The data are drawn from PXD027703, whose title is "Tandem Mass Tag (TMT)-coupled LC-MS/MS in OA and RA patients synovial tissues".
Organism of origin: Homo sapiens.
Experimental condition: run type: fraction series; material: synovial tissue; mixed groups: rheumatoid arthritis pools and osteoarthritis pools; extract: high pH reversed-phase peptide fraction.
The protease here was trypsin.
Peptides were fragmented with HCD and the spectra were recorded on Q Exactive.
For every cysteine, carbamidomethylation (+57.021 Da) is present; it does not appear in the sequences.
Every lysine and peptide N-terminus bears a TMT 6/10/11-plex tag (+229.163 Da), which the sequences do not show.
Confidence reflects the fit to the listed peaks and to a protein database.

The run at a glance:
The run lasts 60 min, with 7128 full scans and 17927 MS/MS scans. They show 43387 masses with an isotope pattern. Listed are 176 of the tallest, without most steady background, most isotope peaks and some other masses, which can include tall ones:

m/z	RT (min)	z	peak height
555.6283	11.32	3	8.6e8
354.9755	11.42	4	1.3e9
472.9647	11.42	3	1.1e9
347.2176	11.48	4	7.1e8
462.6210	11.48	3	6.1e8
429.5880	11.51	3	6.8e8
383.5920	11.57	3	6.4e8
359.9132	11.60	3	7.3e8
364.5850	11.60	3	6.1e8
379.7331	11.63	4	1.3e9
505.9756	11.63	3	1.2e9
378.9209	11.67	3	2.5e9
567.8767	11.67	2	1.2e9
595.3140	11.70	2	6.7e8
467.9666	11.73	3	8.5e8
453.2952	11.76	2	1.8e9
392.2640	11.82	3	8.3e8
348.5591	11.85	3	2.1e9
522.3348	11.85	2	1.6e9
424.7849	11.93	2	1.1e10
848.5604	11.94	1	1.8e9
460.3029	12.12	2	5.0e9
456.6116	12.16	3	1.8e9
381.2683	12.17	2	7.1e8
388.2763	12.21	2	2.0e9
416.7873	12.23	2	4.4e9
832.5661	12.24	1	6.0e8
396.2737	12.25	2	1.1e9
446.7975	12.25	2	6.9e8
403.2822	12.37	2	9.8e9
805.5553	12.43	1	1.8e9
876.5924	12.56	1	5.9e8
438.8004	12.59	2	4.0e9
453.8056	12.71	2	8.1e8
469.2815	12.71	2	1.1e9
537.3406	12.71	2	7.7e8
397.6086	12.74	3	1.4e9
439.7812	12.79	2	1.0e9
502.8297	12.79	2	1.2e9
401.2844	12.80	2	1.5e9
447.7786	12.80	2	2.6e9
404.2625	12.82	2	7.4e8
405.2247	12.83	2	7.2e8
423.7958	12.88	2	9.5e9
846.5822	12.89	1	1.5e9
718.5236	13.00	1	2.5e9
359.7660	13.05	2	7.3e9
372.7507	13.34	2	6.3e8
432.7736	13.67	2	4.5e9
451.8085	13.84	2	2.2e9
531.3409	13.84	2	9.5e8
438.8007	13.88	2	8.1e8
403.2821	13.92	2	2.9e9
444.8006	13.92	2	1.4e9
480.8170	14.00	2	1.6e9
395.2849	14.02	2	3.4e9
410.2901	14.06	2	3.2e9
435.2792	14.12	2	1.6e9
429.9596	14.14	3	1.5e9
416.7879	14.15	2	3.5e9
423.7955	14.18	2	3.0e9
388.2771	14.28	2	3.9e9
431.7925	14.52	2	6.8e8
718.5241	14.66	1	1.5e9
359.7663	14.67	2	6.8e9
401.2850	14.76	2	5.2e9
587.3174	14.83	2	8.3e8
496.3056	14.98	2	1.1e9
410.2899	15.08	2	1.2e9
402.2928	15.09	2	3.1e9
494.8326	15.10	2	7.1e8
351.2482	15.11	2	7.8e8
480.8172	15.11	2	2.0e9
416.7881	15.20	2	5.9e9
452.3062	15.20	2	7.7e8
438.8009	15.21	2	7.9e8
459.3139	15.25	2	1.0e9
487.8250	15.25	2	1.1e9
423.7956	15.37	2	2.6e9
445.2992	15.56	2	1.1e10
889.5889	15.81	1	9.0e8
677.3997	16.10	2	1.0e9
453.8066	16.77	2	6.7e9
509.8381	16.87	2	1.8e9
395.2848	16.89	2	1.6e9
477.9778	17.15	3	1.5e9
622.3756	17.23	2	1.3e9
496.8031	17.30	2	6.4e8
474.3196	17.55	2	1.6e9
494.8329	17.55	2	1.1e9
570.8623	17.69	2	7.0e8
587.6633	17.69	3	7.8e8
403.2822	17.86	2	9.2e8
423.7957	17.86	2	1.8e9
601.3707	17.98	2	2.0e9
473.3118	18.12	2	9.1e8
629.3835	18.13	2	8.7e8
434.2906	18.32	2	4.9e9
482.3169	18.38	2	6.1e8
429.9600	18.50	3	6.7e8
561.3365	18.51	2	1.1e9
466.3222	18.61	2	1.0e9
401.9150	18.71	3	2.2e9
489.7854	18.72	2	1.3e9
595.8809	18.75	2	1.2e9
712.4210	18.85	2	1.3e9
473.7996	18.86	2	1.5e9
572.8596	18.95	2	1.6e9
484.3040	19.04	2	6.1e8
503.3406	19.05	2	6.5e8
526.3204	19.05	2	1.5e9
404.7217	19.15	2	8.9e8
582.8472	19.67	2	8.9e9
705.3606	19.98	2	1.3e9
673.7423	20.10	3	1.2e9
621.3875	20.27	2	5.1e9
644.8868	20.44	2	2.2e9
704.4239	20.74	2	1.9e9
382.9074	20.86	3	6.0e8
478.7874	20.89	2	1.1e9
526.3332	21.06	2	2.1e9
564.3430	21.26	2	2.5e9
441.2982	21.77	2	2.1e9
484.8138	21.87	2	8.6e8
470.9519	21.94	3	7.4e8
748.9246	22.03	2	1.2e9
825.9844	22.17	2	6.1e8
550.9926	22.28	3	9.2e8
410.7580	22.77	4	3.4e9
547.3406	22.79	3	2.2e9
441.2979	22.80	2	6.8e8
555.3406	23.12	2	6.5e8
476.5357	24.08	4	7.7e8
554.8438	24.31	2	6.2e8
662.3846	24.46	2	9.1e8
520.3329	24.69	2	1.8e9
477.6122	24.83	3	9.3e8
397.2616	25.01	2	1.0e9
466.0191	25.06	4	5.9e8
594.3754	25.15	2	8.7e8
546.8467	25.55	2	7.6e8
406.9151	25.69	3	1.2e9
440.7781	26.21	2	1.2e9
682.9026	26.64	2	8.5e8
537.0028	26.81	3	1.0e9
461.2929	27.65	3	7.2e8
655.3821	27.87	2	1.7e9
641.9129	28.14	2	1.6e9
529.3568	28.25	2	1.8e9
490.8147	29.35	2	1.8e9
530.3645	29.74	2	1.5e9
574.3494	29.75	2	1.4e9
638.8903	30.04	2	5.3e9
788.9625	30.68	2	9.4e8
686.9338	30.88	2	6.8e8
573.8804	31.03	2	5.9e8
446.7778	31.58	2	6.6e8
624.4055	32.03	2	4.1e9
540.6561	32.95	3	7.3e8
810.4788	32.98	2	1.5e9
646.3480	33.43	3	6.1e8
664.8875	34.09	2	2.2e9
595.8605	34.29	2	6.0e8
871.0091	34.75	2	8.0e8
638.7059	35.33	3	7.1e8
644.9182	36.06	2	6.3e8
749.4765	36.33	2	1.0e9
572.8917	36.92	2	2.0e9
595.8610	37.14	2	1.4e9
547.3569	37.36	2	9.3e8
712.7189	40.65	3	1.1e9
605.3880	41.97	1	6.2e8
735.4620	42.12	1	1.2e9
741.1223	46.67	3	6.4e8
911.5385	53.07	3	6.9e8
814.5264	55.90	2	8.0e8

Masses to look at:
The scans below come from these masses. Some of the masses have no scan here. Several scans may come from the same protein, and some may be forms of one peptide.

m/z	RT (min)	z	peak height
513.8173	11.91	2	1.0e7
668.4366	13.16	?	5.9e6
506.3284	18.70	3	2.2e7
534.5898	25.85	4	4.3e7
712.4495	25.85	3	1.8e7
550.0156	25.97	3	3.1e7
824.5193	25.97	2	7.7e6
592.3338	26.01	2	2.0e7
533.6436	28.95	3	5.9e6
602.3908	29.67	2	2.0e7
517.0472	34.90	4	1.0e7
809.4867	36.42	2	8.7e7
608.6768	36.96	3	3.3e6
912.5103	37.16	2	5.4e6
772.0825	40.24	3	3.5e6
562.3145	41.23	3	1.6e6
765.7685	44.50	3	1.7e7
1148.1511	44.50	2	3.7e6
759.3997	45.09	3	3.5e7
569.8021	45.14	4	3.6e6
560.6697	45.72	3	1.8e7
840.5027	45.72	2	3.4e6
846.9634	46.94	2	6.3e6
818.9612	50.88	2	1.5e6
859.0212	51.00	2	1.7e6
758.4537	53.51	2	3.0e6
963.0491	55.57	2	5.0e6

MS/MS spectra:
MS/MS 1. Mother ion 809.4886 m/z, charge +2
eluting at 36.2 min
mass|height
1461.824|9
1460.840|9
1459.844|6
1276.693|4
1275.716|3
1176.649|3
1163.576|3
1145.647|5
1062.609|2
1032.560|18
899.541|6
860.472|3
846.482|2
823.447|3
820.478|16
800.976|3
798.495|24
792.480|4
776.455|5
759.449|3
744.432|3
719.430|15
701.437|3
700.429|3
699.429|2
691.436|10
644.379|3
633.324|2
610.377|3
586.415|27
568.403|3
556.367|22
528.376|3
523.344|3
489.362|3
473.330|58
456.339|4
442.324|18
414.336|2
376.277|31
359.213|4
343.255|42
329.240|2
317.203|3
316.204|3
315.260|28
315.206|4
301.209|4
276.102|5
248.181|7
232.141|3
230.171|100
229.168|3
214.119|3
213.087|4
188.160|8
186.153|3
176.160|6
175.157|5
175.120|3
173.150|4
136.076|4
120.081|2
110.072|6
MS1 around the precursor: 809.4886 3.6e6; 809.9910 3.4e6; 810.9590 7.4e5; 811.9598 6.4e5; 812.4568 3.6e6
Ion assignments: 376.28: y1 | 473.33: y2 | 586.42: y3 | 701.44: y4 | 798.50: y5 | 899.54: y6 | 1062.61: y7 | 1176.65: y8 | 1275.72: y9 | 343.26: b1 | 442.32: b2 | 556.37: b3 | 719.43: b4 | 820.48: b5 | 1032.56: b7 | 1145.65: b8 | 568.40: y3-H2O | 315.26: a1 | 528.38: a3 | 691.44: a4 | 792.48: a5 | 800.98: precursor-NH3 2+ | 213.09: int(PD) | 214.12: int(VN) | 136.08: immonium Y | 230.17: cleaved tag
Rank 1: IVNYTPDLPK [0.99]
Source protein: Stromelysin-1 (MMP3, P08254)

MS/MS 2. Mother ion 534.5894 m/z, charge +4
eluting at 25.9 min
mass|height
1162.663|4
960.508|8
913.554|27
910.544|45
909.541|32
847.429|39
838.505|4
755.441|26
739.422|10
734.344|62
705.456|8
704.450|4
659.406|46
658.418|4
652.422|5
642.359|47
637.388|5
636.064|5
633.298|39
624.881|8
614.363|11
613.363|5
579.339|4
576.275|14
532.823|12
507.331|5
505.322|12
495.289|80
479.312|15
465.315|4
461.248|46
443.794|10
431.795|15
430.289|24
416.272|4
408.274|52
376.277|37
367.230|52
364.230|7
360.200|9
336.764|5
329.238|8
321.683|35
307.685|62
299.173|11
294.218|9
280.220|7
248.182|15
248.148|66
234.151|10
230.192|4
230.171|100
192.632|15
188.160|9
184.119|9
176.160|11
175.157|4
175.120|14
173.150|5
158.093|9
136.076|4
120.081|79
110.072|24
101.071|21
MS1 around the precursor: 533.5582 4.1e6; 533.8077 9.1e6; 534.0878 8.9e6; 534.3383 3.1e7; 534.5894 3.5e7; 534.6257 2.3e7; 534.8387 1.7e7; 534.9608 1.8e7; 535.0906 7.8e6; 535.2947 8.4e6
Ion assignments: 376.28: y1 | 505.32: y2 | 431.80: y3 2+ | 532.82: y5 2+ | 624.88: y7 2+ | 294.22: b1 2+ | 408.27: b3 2+ | 443.79: b4 2+ | 479.31: b5 2+ | 230.17: cleaved tag
Rank 1: KIDAAISDKEK as its M+1 isotope [0.90]
Source protein: Stromelysin-1 (MMP3, P08254)

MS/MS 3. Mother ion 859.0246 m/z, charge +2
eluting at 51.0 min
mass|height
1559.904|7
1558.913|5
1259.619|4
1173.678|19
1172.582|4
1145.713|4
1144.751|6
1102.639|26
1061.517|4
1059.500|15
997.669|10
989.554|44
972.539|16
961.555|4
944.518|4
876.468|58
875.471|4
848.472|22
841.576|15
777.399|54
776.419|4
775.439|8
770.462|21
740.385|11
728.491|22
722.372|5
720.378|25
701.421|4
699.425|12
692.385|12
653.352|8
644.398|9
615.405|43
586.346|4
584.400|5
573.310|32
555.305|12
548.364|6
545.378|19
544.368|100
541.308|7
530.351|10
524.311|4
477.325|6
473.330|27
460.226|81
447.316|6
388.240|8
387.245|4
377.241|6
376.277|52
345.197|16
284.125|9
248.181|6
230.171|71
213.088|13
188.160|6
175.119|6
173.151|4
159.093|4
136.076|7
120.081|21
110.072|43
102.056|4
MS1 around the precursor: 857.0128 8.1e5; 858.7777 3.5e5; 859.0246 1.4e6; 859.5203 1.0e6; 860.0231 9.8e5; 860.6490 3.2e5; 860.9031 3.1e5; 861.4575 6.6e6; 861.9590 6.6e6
Ion assignments: 376.28: y1 | 447.32: y2 | 544.37: y3 | 615.41: y4 | 728.49: y5 | 841.58: y6 | 997.67: y8 | 345.20: b1 | 460.23: b2 | 573.31: b3 | 720.38: b4 | 777.40: b5 | 876.47: b6 | 989.55: b7 | 1102.64: b8 | 1173.68: b9 | 555.31: b3-H2O | 692.39: a4 | 848.47: a6 | 961.56: a7 | 120.08: immonium F | 230.17: cleaved tag
Rank 1: DDLFGVILAPAK [0.99]
Source protein: Solute carrier family 12 member 9 (SLC12A9, Q9BXP2)

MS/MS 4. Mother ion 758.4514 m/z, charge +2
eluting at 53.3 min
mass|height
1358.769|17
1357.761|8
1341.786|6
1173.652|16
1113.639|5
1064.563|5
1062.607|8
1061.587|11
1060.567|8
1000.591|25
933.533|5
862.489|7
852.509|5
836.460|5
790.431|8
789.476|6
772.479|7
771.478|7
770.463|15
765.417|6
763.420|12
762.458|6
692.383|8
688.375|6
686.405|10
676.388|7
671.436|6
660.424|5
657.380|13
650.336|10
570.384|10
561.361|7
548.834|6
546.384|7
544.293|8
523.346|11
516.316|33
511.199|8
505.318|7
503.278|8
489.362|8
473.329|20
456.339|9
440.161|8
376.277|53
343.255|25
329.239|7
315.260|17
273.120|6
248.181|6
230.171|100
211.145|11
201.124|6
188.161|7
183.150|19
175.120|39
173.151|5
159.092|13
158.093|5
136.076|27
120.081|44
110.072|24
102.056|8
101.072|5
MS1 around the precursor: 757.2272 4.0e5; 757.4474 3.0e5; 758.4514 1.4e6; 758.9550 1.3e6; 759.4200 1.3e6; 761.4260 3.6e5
Ion assignments: 175.12: y1 | 516.32: y4 | 1060.57: y9 | 1173.65: y10 | 343.26: b1 | 456.34: b2 | 570.38: b3 | 671.44: b4 | 772.48: b5 | 1000.59: b7 | 1341.79: b10 | 158.09: y1-NH3 | 273.12: y2-NH3 | 315.26: a1 | 230.17: cleaved tag
Rank 1: ILNTTLDLLDR [0.99]
Source protein: Isochorismatase domain-containing protein 2 (ISOC2, Q96AB3)

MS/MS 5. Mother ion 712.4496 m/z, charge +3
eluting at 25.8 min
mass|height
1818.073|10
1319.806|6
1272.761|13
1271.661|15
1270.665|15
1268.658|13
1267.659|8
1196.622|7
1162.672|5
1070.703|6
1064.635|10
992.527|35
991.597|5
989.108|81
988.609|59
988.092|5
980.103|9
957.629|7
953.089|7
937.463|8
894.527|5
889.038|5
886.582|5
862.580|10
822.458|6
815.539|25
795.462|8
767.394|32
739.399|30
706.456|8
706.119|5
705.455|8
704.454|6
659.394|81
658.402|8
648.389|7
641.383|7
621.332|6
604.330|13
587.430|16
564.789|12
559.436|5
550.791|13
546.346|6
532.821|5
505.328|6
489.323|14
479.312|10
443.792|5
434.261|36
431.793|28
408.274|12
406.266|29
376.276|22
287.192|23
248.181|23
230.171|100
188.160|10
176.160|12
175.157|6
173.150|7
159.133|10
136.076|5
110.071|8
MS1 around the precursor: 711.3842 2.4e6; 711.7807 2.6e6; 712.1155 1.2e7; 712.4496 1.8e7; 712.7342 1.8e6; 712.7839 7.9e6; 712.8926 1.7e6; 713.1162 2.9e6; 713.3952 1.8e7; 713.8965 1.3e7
Ion assignments: 376.28: y1 | 505.33: y2 | 862.58: y3 | 431.79: y3 2+ | 1064.64: y5 | 532.82: y5 2+ | 1319.81: y8 | 587.43: b1 | 815.54: b3 | 408.27: b3 2+ | 886.58: b4 | 443.79: b4 2+ | 957.63: b5 | 479.31: b5 2+ | 1070.70: b6 | 1272.76: b8 | 559.44: a1 | 706.12: precursor-H2O 3+ | 230.17: cleaved tag | 706.46: precursor-H2O 3+ M+1
Rank 1: KIDAAISDKEK as its M+1 isotope [0.99]
Source protein: Stromelysin-1 (MMP3, P08254)

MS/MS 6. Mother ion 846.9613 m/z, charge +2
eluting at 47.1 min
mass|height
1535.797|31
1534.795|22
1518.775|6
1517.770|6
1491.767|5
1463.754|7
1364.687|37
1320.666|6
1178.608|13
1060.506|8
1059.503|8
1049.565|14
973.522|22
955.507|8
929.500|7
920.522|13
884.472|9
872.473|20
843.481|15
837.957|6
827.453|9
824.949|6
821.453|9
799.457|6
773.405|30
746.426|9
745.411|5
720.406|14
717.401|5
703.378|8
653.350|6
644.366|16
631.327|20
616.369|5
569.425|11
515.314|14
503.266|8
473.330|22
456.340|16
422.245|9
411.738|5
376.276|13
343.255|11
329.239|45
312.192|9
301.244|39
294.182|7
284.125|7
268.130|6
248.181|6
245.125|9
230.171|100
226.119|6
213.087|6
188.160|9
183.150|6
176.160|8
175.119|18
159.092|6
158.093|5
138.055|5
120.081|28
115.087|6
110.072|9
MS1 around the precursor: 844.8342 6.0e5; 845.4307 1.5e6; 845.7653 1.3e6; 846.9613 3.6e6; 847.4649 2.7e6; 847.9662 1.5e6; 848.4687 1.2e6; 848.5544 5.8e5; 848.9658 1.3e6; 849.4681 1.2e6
Ion assignments: 175.12: y1 | 720.41: y6 | 821.45: y7 | 920.52: y8 | 1049.57: y9 | 1178.61: y10 | 1364.69: y11 | 329.24: b1 | 515.31: b2 | 644.37: b3 | 773.41: b4 | 872.47: b5 | 973.52: b6 | 158.09: y1-NH3 | 245.13: y2-NH3 | 703.38: y6-NH3 | 955.51: b6-H2O | 301.24: a1 | 616.37: a3 | 745.41: a4 | 837.96: precursor-H2O 2+ | 294.18: int(TPL-H2O) | 312.19: int(TPL) | 120.08: immonium F | 159.09: immonium W | 230.17: cleaved tag
Rank 1: VWEEVTPLTFSR [0.99]
Source protein: Stromelysin-1 (MMP3, P08254) (or a close relative)

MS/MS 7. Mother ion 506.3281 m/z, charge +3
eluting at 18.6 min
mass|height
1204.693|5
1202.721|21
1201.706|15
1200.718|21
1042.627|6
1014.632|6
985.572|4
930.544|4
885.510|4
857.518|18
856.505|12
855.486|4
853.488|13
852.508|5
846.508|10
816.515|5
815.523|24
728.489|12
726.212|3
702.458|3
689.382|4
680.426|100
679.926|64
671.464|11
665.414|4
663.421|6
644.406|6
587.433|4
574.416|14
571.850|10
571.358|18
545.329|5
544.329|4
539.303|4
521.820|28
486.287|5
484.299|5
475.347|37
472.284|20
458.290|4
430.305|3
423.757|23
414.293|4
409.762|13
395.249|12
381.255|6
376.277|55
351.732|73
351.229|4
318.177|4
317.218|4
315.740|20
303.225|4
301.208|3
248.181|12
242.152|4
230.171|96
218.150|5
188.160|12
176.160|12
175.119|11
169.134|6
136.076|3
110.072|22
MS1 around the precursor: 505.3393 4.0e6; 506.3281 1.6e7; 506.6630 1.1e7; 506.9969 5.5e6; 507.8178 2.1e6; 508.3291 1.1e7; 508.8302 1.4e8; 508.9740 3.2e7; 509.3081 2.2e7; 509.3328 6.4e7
Ion assignments: 376.28: y1 | 475.35: y2 | 574.42: y3 | 671.46: y4 | 728.49: y5 | 815.52: y6 | 930.54: y7 | 587.43: b1 | 702.46: b2 | 351.73: b2 2+ | 395.25: b3 2+ | 846.51: b4 | 423.76: b4 2+ | 472.28: b5 2+ | 1042.63: b6 | 521.82: b6 2+ | 571.36: b7 2+ | 1014.63: a6 | 230.17: cleaved tag
Rank 1: KDSGPVVK [0.99]
Source protein: Stromelysin-1 (MMP3, P08254)

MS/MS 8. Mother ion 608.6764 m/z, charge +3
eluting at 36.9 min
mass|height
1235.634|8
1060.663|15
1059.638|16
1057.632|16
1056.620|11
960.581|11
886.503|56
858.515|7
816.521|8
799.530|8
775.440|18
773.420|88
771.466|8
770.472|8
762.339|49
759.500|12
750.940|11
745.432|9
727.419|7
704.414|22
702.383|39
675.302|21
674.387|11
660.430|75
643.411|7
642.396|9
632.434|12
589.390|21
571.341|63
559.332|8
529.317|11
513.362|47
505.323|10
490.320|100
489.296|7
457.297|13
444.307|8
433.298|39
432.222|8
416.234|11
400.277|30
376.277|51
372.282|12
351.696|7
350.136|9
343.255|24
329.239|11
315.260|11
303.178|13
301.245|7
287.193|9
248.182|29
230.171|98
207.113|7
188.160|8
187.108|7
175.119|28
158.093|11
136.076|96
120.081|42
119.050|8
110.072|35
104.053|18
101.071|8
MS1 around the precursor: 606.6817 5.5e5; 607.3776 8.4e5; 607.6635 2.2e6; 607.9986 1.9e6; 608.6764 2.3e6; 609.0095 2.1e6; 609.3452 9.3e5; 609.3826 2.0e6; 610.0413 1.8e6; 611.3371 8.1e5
Ion assignments: 376.28: y1 | 433.30: y2 | 490.32: y3 | 589.39: y4 | 704.41: y5 | 329.24: b1 | 457.30: b2 | 571.34: b3 | 702.38: b4 | 773.42: b5 | 886.50: b6 | 1235.63: b9 | 301.25: a1 | 674.39: a4 | 350.14: int(YAD) | 101.07: immonium Q | 104.05: immonium M | 136.08: immonium Y | 230.17: cleaved tag
Rank 1: VQNMALYADVGGK [0.99]
Source protein: Translocon-associated protein subunit delta (SSR4, P51571)

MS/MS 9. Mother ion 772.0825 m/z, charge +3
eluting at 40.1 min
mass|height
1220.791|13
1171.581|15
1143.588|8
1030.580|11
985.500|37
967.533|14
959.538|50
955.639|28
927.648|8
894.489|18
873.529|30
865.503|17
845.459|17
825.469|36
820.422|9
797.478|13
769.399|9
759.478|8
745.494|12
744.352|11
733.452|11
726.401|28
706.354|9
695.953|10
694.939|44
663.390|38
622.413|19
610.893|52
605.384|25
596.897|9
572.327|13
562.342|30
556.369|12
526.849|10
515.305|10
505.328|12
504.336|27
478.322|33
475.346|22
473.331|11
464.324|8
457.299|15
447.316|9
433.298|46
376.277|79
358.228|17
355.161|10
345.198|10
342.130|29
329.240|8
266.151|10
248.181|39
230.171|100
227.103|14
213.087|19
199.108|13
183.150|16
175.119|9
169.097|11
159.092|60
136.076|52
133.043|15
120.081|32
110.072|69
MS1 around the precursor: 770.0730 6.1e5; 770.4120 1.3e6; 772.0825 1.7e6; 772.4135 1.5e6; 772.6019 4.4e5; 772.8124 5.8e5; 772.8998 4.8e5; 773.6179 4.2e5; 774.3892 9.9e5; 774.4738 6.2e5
Ion assignments: 376.28: y1 | 433.30: y2 | 504.34: y3 | 605.38: y4 | 959.54: y7 | 1030.58: y8 | 329.24: b1 | 515.31: b3 | 572.33: b4 | 726.40: b6 | 825.47: b7 | 985.50: b8 | 1171.58: b9 | 845.46: y6-NH3 | 797.48: a7 | 1143.59: a9 | 355.16: int(PEQ) | 133.04: immonium C(cam) | 159.09: immonium W | 230.17: cleaved tag
Rank 1: VGEGPGVCWLAPEQTAGK [0.99]
Source protein: Aminopeptidase B (RNPEP, Q9H4A4)

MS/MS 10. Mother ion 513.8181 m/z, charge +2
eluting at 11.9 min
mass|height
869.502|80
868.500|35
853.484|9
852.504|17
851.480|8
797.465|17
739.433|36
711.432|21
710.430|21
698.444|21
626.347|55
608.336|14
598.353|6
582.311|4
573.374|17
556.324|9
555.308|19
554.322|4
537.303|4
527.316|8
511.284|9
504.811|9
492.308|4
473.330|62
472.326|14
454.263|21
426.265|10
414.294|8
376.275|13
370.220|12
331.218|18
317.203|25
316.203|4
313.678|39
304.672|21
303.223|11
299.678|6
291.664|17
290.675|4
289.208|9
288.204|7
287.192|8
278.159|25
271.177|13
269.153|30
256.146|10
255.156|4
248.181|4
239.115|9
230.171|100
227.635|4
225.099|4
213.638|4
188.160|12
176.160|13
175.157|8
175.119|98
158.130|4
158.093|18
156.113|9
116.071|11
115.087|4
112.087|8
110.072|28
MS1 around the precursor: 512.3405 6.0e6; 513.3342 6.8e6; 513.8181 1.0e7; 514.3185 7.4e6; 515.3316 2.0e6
Ion assignments: 175.12: y1 | 288.20: y2 | 472.33: y4 | 573.37: y5 | 287.19: y5 2+ | 710.43: y6 | 317.20: b1 | 454.26: b2 | 555.31: b3 | 626.35: b4 | 313.68: b4 2+ | 739.43: b5 | 370.22: b5 2+ | 158.09: y1-NH3 | 271.18: y2-NH3 | 537.30: b3-H2O | 608.34: b4-H2O | 304.67: b4-H2O 2+ | 289.21: a1 | 426.27: a2 | 527.32: a3 | 598.35: a4 | 711.43: a5 | 504.81: precursor-H2O 2+ | 239.12: int(HT) | 110.07: immonium H | 112.09: immonium R-NH3 | 230.17: cleaved tag
Rank 1: SHTALLR [0.99]
Source protein: Lysosome-associated membrane glycoprotein 2 (LAMP2, P13473)

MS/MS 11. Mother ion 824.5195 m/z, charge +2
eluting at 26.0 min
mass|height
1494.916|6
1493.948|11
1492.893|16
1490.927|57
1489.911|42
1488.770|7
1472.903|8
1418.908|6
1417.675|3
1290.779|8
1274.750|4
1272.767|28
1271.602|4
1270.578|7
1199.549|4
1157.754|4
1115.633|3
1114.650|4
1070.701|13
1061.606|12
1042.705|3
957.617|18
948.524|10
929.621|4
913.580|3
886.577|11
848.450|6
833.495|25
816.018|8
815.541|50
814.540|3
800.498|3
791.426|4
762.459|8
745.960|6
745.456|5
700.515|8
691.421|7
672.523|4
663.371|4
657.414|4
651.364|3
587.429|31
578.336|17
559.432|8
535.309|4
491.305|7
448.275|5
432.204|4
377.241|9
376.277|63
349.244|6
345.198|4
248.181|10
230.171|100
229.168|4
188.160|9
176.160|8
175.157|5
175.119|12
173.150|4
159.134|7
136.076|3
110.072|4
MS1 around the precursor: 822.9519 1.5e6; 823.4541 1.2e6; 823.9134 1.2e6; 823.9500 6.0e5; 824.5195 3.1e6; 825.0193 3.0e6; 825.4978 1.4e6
Ion assignments: 376.28: y1 | 491.31: y2 | 578.34: y3 | 691.42: y4 | 762.46: y5 | 833.50: y6 | 948.52: y7 | 1061.61: y8 | 587.43: b1 | 700.52: b2 | 815.54: b3 | 886.58: b4 | 957.62: b5 | 1070.70: b6 | 1272.77: b8 | 559.43: a1 | 672.52: a2 | 929.62: a5 | 1042.71: a6 | 230.17: cleaved tag
Rank 1: KIDAAISDK [0.99]
Source protein: Stromelysin-1 (MMP3, P08254)

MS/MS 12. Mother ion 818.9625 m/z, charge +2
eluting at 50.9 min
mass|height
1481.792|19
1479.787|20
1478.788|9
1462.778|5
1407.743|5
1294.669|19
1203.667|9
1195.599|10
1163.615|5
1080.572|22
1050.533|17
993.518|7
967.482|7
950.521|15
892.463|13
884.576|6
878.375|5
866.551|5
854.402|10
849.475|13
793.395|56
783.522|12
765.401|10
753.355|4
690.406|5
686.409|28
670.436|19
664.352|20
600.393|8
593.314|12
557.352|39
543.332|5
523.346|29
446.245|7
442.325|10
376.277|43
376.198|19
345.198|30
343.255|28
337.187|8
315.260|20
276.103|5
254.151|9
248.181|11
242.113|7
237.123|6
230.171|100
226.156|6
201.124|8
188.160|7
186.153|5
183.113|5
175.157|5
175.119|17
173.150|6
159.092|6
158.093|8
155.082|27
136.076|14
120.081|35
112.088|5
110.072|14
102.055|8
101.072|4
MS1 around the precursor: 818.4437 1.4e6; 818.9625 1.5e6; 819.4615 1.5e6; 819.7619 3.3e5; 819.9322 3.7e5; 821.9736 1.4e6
Ion assignments: 175.12: y1 | 376.20: y4 | 753.36: y7 | 854.40: y8 | 967.48: y9 | 1080.57: y10 | 1195.60: y11 | 1294.67: y12 | 343.26: b1 | 442.33: b2 | 557.35: b3 | 670.44: b4 | 783.52: b5 | 884.58: b6 | 158.09: y1-NH3 | 866.55: b6-H2O | 315.26: a1 | 102.06: immonium E | 112.09: immonium R-NH3 | 120.08: immonium F | 230.17: cleaved tag
Rank 1: IVDLITFTEGSGR [0.99]
Source protein: Interferon regulatory factor 3 (IRF3, Q14653)

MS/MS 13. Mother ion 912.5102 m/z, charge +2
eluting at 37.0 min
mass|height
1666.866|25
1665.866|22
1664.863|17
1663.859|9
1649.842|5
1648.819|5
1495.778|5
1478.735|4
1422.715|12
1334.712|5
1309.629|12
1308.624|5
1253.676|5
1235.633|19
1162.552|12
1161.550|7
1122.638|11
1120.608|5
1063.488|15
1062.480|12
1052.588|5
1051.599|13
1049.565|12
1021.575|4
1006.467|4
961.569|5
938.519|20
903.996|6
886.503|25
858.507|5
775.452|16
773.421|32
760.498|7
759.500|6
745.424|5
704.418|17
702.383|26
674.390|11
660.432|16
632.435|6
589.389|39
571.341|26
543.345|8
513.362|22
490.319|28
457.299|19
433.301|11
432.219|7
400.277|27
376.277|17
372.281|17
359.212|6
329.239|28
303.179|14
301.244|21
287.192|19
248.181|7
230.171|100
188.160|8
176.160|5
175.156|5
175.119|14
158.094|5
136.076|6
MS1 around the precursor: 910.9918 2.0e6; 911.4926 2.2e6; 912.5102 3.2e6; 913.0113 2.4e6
Same neutral mass as scan 8, in a different charge state and at about the same time. Recurring here: scan 8's b5, b6, b9, y1, y2, y3, y4 and y5.
Ion assignments: 376.28: y1 | 433.30: y2 | 490.32: y3 | 589.39: y4 | 704.42: y5 | 775.45: y6 | 938.52: y7 | 1051.60: y8 | 1122.64: y9 | 1253.68: y10 | 1495.78: y12 | 329.24: b1 | 457.30: b2 | 571.34: b3 | 702.38: b4 | 773.42: b5 | 886.50: b6 | 1049.57: b7 | 1120.61: b8 | 1235.63: b9 | 1334.71: b10 | 301.24: a1 | 543.35: a3 | 674.39: a4 | 745.42: a5 | 858.51: a6 | 1021.58: a7 | 904.00: precursor-NH3 2+ | 136.08: immonium Y | 230.17: cleaved tag
Rank 1: VQNMALYADVGGK [0.99]
Source protein: Translocon-associated protein subunit delta (SSR4, P51571)

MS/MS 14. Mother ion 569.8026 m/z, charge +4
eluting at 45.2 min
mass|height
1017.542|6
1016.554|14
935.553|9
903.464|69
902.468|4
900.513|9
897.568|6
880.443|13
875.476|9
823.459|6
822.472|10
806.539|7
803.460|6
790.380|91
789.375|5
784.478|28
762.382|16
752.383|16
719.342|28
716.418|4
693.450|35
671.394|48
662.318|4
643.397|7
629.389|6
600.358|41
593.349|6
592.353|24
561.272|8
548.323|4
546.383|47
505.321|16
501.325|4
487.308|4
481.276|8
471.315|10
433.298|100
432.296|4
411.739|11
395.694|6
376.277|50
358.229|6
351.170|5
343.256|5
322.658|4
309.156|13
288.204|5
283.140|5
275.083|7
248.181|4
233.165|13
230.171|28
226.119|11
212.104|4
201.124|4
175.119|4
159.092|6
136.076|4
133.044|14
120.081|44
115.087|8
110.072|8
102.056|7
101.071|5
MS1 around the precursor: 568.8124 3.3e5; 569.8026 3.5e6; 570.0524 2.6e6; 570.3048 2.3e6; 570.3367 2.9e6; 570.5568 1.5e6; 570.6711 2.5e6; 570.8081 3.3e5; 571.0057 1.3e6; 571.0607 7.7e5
Ion assignments: 376.28: y1 | 505.32: y2 | 592.35: y3 | 752.38: y4 | 880.44: y6 | 358.23: b2 | 471.32: b3 | 600.36: b4 | 671.39: b5 | 784.48: b6 | 897.57: b7 | 487.31: y2-H2O | 643.40: a5 | 212.10: int(GGP) | 275.08: int(CGG) | 283.14: int(GPQ) | 101.07: immonium Q | 102.06: immonium E | 133.04: immonium C(cam) | 230.17: cleaved tag
Rank 1: GALEALLCGGPQGACSEK [0.99]
Source protein: Marginal zone B- and B1-cell-specific protein (MZB1, Q8WU39)

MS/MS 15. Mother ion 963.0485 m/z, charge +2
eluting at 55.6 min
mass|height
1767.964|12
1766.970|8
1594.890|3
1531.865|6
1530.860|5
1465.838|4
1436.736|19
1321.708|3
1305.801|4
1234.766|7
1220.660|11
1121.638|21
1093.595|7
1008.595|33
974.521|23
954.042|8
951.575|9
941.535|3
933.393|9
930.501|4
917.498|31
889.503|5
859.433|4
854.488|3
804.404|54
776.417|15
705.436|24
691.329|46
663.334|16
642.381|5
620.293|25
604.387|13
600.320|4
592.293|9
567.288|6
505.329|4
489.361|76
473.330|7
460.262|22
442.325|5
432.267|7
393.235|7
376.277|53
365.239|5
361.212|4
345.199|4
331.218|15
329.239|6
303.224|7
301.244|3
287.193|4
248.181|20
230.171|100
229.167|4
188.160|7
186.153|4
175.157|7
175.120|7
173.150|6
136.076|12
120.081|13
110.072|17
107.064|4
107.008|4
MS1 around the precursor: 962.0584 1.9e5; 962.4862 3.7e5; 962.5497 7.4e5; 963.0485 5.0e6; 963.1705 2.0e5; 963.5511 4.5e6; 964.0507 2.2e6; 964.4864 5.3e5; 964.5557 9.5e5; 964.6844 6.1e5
Ion assignments: 376.28: y1 | 489.36: y2 | 604.39: y3 | 705.44: y4 | 951.58: y6 | 1008.60: y7 | 1234.77: y9 | 1305.80: y10 | 1465.84: y11 | 331.22: b1 | 460.26: b2 | 620.29: b3 | 691.33: b4 | 917.50: b6 | 974.52: b7 | 1220.66: b9 | 1321.71: b10 | 1436.74: b11 | 303.22: a1 | 432.27: a2 | 592.29: a3 | 663.33: a4 | 889.50: a6 | 954.04: precursor-H2O 2+ | 120.08: immonium F | 230.17: cleaved tag
Rank 1: TECALLGFVTDLK [0.99]
Source protein: Plasma membrane calcium-transporting ATPase 4 (ATP2B4, P23634)

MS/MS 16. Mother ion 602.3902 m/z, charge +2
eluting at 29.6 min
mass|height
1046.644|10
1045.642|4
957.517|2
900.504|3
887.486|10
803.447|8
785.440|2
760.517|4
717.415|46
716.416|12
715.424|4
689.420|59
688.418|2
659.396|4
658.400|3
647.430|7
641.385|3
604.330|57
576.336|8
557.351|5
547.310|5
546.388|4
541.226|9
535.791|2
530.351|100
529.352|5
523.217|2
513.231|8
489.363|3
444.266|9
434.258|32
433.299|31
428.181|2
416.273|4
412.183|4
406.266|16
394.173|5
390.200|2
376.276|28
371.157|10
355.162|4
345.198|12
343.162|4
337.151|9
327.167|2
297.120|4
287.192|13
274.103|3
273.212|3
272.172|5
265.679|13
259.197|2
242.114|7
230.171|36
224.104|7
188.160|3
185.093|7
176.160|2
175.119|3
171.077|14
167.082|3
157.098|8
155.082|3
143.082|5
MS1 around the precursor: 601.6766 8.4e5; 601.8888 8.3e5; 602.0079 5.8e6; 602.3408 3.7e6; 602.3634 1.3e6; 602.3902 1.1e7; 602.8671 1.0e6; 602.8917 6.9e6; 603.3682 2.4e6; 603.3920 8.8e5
Ion assignments: 376.28: y1 | 489.36: y2 | 546.39: y3 | 647.43: y4 | 760.52: y5 | 345.20: b1 | 444.27: b2 | 557.35: b3 | 658.40: b4 | 715.42: b5 | 416.27: a2 | 529.35: a3 | 230.17: cleaved tag
Rank 1: DVITGLK [0.90]
Source protein: NADPH oxidase 2 (CYBB, P04839) (or a close relative)

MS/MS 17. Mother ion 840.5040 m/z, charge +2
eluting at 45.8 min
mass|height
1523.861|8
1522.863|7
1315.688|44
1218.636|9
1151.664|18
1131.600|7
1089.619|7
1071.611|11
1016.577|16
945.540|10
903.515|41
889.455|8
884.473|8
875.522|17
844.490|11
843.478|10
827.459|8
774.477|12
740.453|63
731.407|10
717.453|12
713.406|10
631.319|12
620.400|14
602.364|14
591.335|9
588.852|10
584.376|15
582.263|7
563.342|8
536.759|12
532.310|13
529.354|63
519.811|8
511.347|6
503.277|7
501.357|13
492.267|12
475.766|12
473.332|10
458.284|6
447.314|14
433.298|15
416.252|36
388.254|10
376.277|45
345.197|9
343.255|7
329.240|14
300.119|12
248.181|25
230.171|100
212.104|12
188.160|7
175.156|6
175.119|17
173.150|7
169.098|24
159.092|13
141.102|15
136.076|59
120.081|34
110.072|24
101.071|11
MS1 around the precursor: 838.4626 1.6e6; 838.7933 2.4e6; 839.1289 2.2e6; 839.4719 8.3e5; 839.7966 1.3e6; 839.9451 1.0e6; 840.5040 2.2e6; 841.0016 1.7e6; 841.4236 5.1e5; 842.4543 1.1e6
Ion assignments: 376.28: y1 | 447.31: y2 | 584.38: y3 | 713.41: y4 | 1151.66: y8 | 416.25: b1 | 388.25: a1 | 110.07: immonium H | 159.09: immonium W | 230.17: cleaved tag
Rank 1: WLPELVEHAK [0.99]
Source protein: Methylmalonate-semialdehyde/malonate-semialdehyde dehydrogenase [acylating], mitochondrial (ALDH6A1, Q02252)

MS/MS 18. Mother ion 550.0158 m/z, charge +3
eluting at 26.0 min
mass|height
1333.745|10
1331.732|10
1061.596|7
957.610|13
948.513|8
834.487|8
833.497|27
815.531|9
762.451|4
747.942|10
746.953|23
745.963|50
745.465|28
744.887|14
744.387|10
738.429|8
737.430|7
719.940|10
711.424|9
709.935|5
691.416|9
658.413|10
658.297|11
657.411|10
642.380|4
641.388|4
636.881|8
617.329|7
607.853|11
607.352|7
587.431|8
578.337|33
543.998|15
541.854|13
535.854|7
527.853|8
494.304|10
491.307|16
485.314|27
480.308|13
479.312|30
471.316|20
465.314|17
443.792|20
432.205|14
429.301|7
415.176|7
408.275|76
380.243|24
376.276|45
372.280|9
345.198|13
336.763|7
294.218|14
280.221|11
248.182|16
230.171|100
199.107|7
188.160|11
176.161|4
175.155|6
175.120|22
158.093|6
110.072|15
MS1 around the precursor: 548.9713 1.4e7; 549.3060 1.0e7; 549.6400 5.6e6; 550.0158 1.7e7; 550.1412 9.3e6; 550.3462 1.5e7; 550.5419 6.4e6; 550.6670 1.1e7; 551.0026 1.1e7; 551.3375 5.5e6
The same neutral mass as scan 11, at another charge and at about the same time. Shared peaks include that scan's y1, y2, y3, y4, y5, y6, y7 and y8.
Ion assignments: 376.28: y1 | 491.31: y2 | 578.34: y3 | 691.42: y4 | 762.45: y5 | 833.50: y6 | 948.51: y7 | 1061.60: y8 | 587.43: b1 | 294.22: b1 2+ | 815.53: b3 | 408.28: b3 2+ | 443.79: b4 2+ | 957.61: b5 | 479.31: b5 2+ | 535.85: b6 2+ | 636.88: b8 2+ | 230.17: cleaved tag
Rank 1: KIDAAISDK [0.99]
Source protein: Stromelysin-1 (MMP3, P08254)

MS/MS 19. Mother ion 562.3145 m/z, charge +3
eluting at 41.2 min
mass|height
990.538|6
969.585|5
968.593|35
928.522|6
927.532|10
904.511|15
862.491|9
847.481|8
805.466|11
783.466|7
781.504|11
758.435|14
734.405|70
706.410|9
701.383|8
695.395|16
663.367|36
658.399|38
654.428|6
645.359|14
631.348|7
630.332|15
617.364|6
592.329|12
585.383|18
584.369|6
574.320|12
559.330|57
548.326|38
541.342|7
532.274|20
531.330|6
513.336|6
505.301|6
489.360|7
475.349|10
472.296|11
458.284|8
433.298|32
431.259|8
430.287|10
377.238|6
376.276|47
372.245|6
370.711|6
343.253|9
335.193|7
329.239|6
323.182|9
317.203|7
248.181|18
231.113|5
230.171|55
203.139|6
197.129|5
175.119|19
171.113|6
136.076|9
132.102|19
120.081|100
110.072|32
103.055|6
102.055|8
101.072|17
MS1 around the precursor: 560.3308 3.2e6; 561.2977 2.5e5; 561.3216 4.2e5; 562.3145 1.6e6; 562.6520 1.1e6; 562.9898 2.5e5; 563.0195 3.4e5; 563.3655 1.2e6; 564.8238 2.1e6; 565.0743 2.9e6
Ion assignments: 376.28: y1 | 433.30: y2 | 548.33: y3 | 695.40: y4 | 317.20: b1 | 430.29: b2 | 559.33: b3 | 658.40: b4 | 805.47: b5 | 862.49: b6 | 531.33: a3 | 101.07: immonium Q | 102.06: immonium E | 120.08: immonium F | 230.17: cleaved tag
Rank 1: SIEVFGQFN(deam)GK [0.99]
Source protein: Complement component C9 (C9, P02748)

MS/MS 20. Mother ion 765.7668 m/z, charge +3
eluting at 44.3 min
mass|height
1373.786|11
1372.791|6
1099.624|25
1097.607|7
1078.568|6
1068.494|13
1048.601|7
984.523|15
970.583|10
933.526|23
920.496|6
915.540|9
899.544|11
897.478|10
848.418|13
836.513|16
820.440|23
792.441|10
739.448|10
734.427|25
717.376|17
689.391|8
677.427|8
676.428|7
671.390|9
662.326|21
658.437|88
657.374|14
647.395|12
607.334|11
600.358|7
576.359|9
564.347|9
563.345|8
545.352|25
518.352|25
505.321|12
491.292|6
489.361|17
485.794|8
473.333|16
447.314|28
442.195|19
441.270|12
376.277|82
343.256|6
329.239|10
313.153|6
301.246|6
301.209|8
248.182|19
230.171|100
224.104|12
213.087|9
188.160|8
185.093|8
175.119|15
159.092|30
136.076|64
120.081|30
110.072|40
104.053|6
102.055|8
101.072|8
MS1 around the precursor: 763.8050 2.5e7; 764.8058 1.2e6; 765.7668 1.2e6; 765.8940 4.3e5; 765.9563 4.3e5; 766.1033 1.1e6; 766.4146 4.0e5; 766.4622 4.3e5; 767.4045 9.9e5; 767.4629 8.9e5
Ion assignments: 376.28: y1 | 447.31: y2 | 518.35: y3 | 647.40: y4 | 734.43: y5 | 984.52: y7 | 1097.61: y8 | 545.35: b3 | 658.44: b4 | 899.54: b7 | 970.58: b8 | 1099.62: b9 | 313.15: int(PSGA) | 442.20: int(PSGAE) | 102.06: immonium E | 136.08: immonium Y | 230.17: cleaved tag
Rank 1: TTLLPSGAEVLSYSEAAK [0.99]
Source protein: Metalloreductase STEAP4 (STEAP4, Q687X5)

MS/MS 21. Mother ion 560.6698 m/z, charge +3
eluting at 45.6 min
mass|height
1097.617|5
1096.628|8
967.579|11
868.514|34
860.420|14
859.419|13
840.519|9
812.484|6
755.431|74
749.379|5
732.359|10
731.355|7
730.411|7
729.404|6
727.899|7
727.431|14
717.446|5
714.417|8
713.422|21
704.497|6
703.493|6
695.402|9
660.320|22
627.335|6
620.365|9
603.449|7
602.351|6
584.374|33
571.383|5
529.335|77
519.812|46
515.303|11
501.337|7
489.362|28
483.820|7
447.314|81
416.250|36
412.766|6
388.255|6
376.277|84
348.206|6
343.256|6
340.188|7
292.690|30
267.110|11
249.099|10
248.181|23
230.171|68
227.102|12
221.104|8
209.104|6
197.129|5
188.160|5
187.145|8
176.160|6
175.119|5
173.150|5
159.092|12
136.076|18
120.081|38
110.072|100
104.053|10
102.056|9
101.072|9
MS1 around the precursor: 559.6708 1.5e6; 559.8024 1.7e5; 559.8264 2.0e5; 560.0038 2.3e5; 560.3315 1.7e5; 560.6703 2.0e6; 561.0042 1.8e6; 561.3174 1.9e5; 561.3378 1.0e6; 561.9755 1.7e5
Same neutral mass as scan 17, at another charge and at about the same time. The peaks in common include scan 17's b1, y1, y2, y3 and y4.
Ion assignments: 376.28: y1 | 447.31: y2 | 584.37: y3 | 292.69: y3 2+ | 713.42: y4 | 812.48: y5 | 416.25: b1 | 529.34: b2 | 755.43: b4 | 868.51: b5 | 967.58: b6 | 1096.63: b7 | 695.40: y4-H2O | 348.21: y4-H2O 2+ | 388.26: a1 | 501.34: a2 | 727.43: a4 | 840.52: a5 | 209.10: int(HA) | 227.10: int(PE) | 249.10: int(EH-H2O) | 267.11: int(EH) | 340.19: int(LPE) | 102.06: immonium E | 110.07: immonium H | 159.09: immonium W | 230.17: cleaved tag
Rank 1: WLPELVEHAK [0.99]
Source protein: Methylmalonate-semialdehyde/malonate-semialdehyde dehydrogenase [acylating], mitochondrial (ALDH6A1, Q02252)

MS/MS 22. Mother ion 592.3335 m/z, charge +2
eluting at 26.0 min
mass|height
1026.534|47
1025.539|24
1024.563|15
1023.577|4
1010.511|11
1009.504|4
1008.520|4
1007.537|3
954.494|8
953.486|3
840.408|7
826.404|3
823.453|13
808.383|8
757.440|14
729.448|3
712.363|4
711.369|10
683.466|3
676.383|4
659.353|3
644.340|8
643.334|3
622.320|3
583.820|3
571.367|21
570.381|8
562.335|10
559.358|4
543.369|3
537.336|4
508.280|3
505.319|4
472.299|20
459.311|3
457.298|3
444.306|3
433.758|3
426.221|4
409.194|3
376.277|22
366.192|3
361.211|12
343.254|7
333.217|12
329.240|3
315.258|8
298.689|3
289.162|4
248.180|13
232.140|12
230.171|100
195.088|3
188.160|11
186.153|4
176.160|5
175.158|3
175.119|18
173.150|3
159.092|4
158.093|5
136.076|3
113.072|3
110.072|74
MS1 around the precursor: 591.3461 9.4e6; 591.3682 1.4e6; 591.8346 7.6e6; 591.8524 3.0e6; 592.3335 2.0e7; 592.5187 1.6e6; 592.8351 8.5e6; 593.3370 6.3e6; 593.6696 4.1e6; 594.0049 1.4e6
Ion assignments: 175.12: y1 | 232.14: y2 | 289.16: y3 | 426.22: y4 | 711.37: y6 | 840.41: y7 | 343.25: b1 | 472.30: b2 | 571.37: b3 | 757.44: b4 | 158.09: y1-NH3 | 409.19: y4-NH3 | 315.26: a1 | 444.31: a2 | 543.37: a3 | 729.45: a4 | 110.07: immonium H | 159.09: immonium W | 230.17: cleaved tag
Rank 1: LEVWHGGR as its M+1 isotope [0.99]
Source protein: Soluble scavenger receptor cysteine-rich domain-containing protein SSC5D (SSC5D, A1L4H1)

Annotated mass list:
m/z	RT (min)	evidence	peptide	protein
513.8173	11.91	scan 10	SHTALLR	LAMP2
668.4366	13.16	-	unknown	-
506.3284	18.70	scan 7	KDSGPVVK	MMP3
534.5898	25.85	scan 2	KIDAAISDKEK as its M+1 isotope	MMP3
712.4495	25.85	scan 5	KIDAAISDKEK as its M+1 isotope	MMP3
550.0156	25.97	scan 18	KIDAAISDK	MMP3
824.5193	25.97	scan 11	KIDAAISDK	MMP3
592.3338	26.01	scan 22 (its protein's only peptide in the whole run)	LEVWHGGR as its M+1 isotope	SSC5D (rests on one peptide)
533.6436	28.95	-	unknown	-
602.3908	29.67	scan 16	DVITGLK	CYBB (or a close relative)
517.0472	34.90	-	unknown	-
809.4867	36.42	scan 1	IVNYTPDLPK	MMP3
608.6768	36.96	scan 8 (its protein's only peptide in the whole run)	VQNMALYADVGGK	SSR4 (rests on one peptide)
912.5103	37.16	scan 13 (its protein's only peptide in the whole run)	VQNMALYADVGGK	SSR4 (rests on one peptide)
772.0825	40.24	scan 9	VGEGPGVCWLAPEQTAGK	RNPEP
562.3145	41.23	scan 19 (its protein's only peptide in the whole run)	SIEVFGQFN(deam)GK	C9 (rests on one peptide)
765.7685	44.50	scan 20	TTLLPSGAEVLSYSEAAK	STEAP4
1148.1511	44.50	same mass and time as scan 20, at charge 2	TTLLPSGAEVLSYSEAAK	STEAP4
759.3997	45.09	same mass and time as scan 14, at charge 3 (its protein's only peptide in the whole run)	GALEALLCGGPQGACSEK	MZB1 (rests on one peptide)
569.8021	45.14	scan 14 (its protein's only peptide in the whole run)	GALEALLCGGPQGACSEK	MZB1 (rests on one peptide)
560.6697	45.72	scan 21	WLPELVEHAK	ALDH6A1
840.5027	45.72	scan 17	WLPELVEHAK	ALDH6A1
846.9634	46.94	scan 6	VWEEVTPLTFSR	MMP3 (or a close relative)
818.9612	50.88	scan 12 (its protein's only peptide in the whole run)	IVDLITFTEGSGR	IRF3 (rests on one peptide)
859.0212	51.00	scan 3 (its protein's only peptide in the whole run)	DDLFGVILAPAK	SLC12A9 (rests on one peptide)
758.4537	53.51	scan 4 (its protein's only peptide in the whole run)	ILNTTLDLLDR	ISOC2 (rests on one peptide)
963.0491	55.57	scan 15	TECALLGFVTDLK	ATP2B4

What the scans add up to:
- Scans 1, 2, 5, 6, 7, 11 and 18: 5 peptides of Stromelysin-1 (MMP3, P08254). These scans cover residues 55-62, 118-127, 140-151 and 387-397 of its 477 residues. 1 of the peptides could also come from a close relative.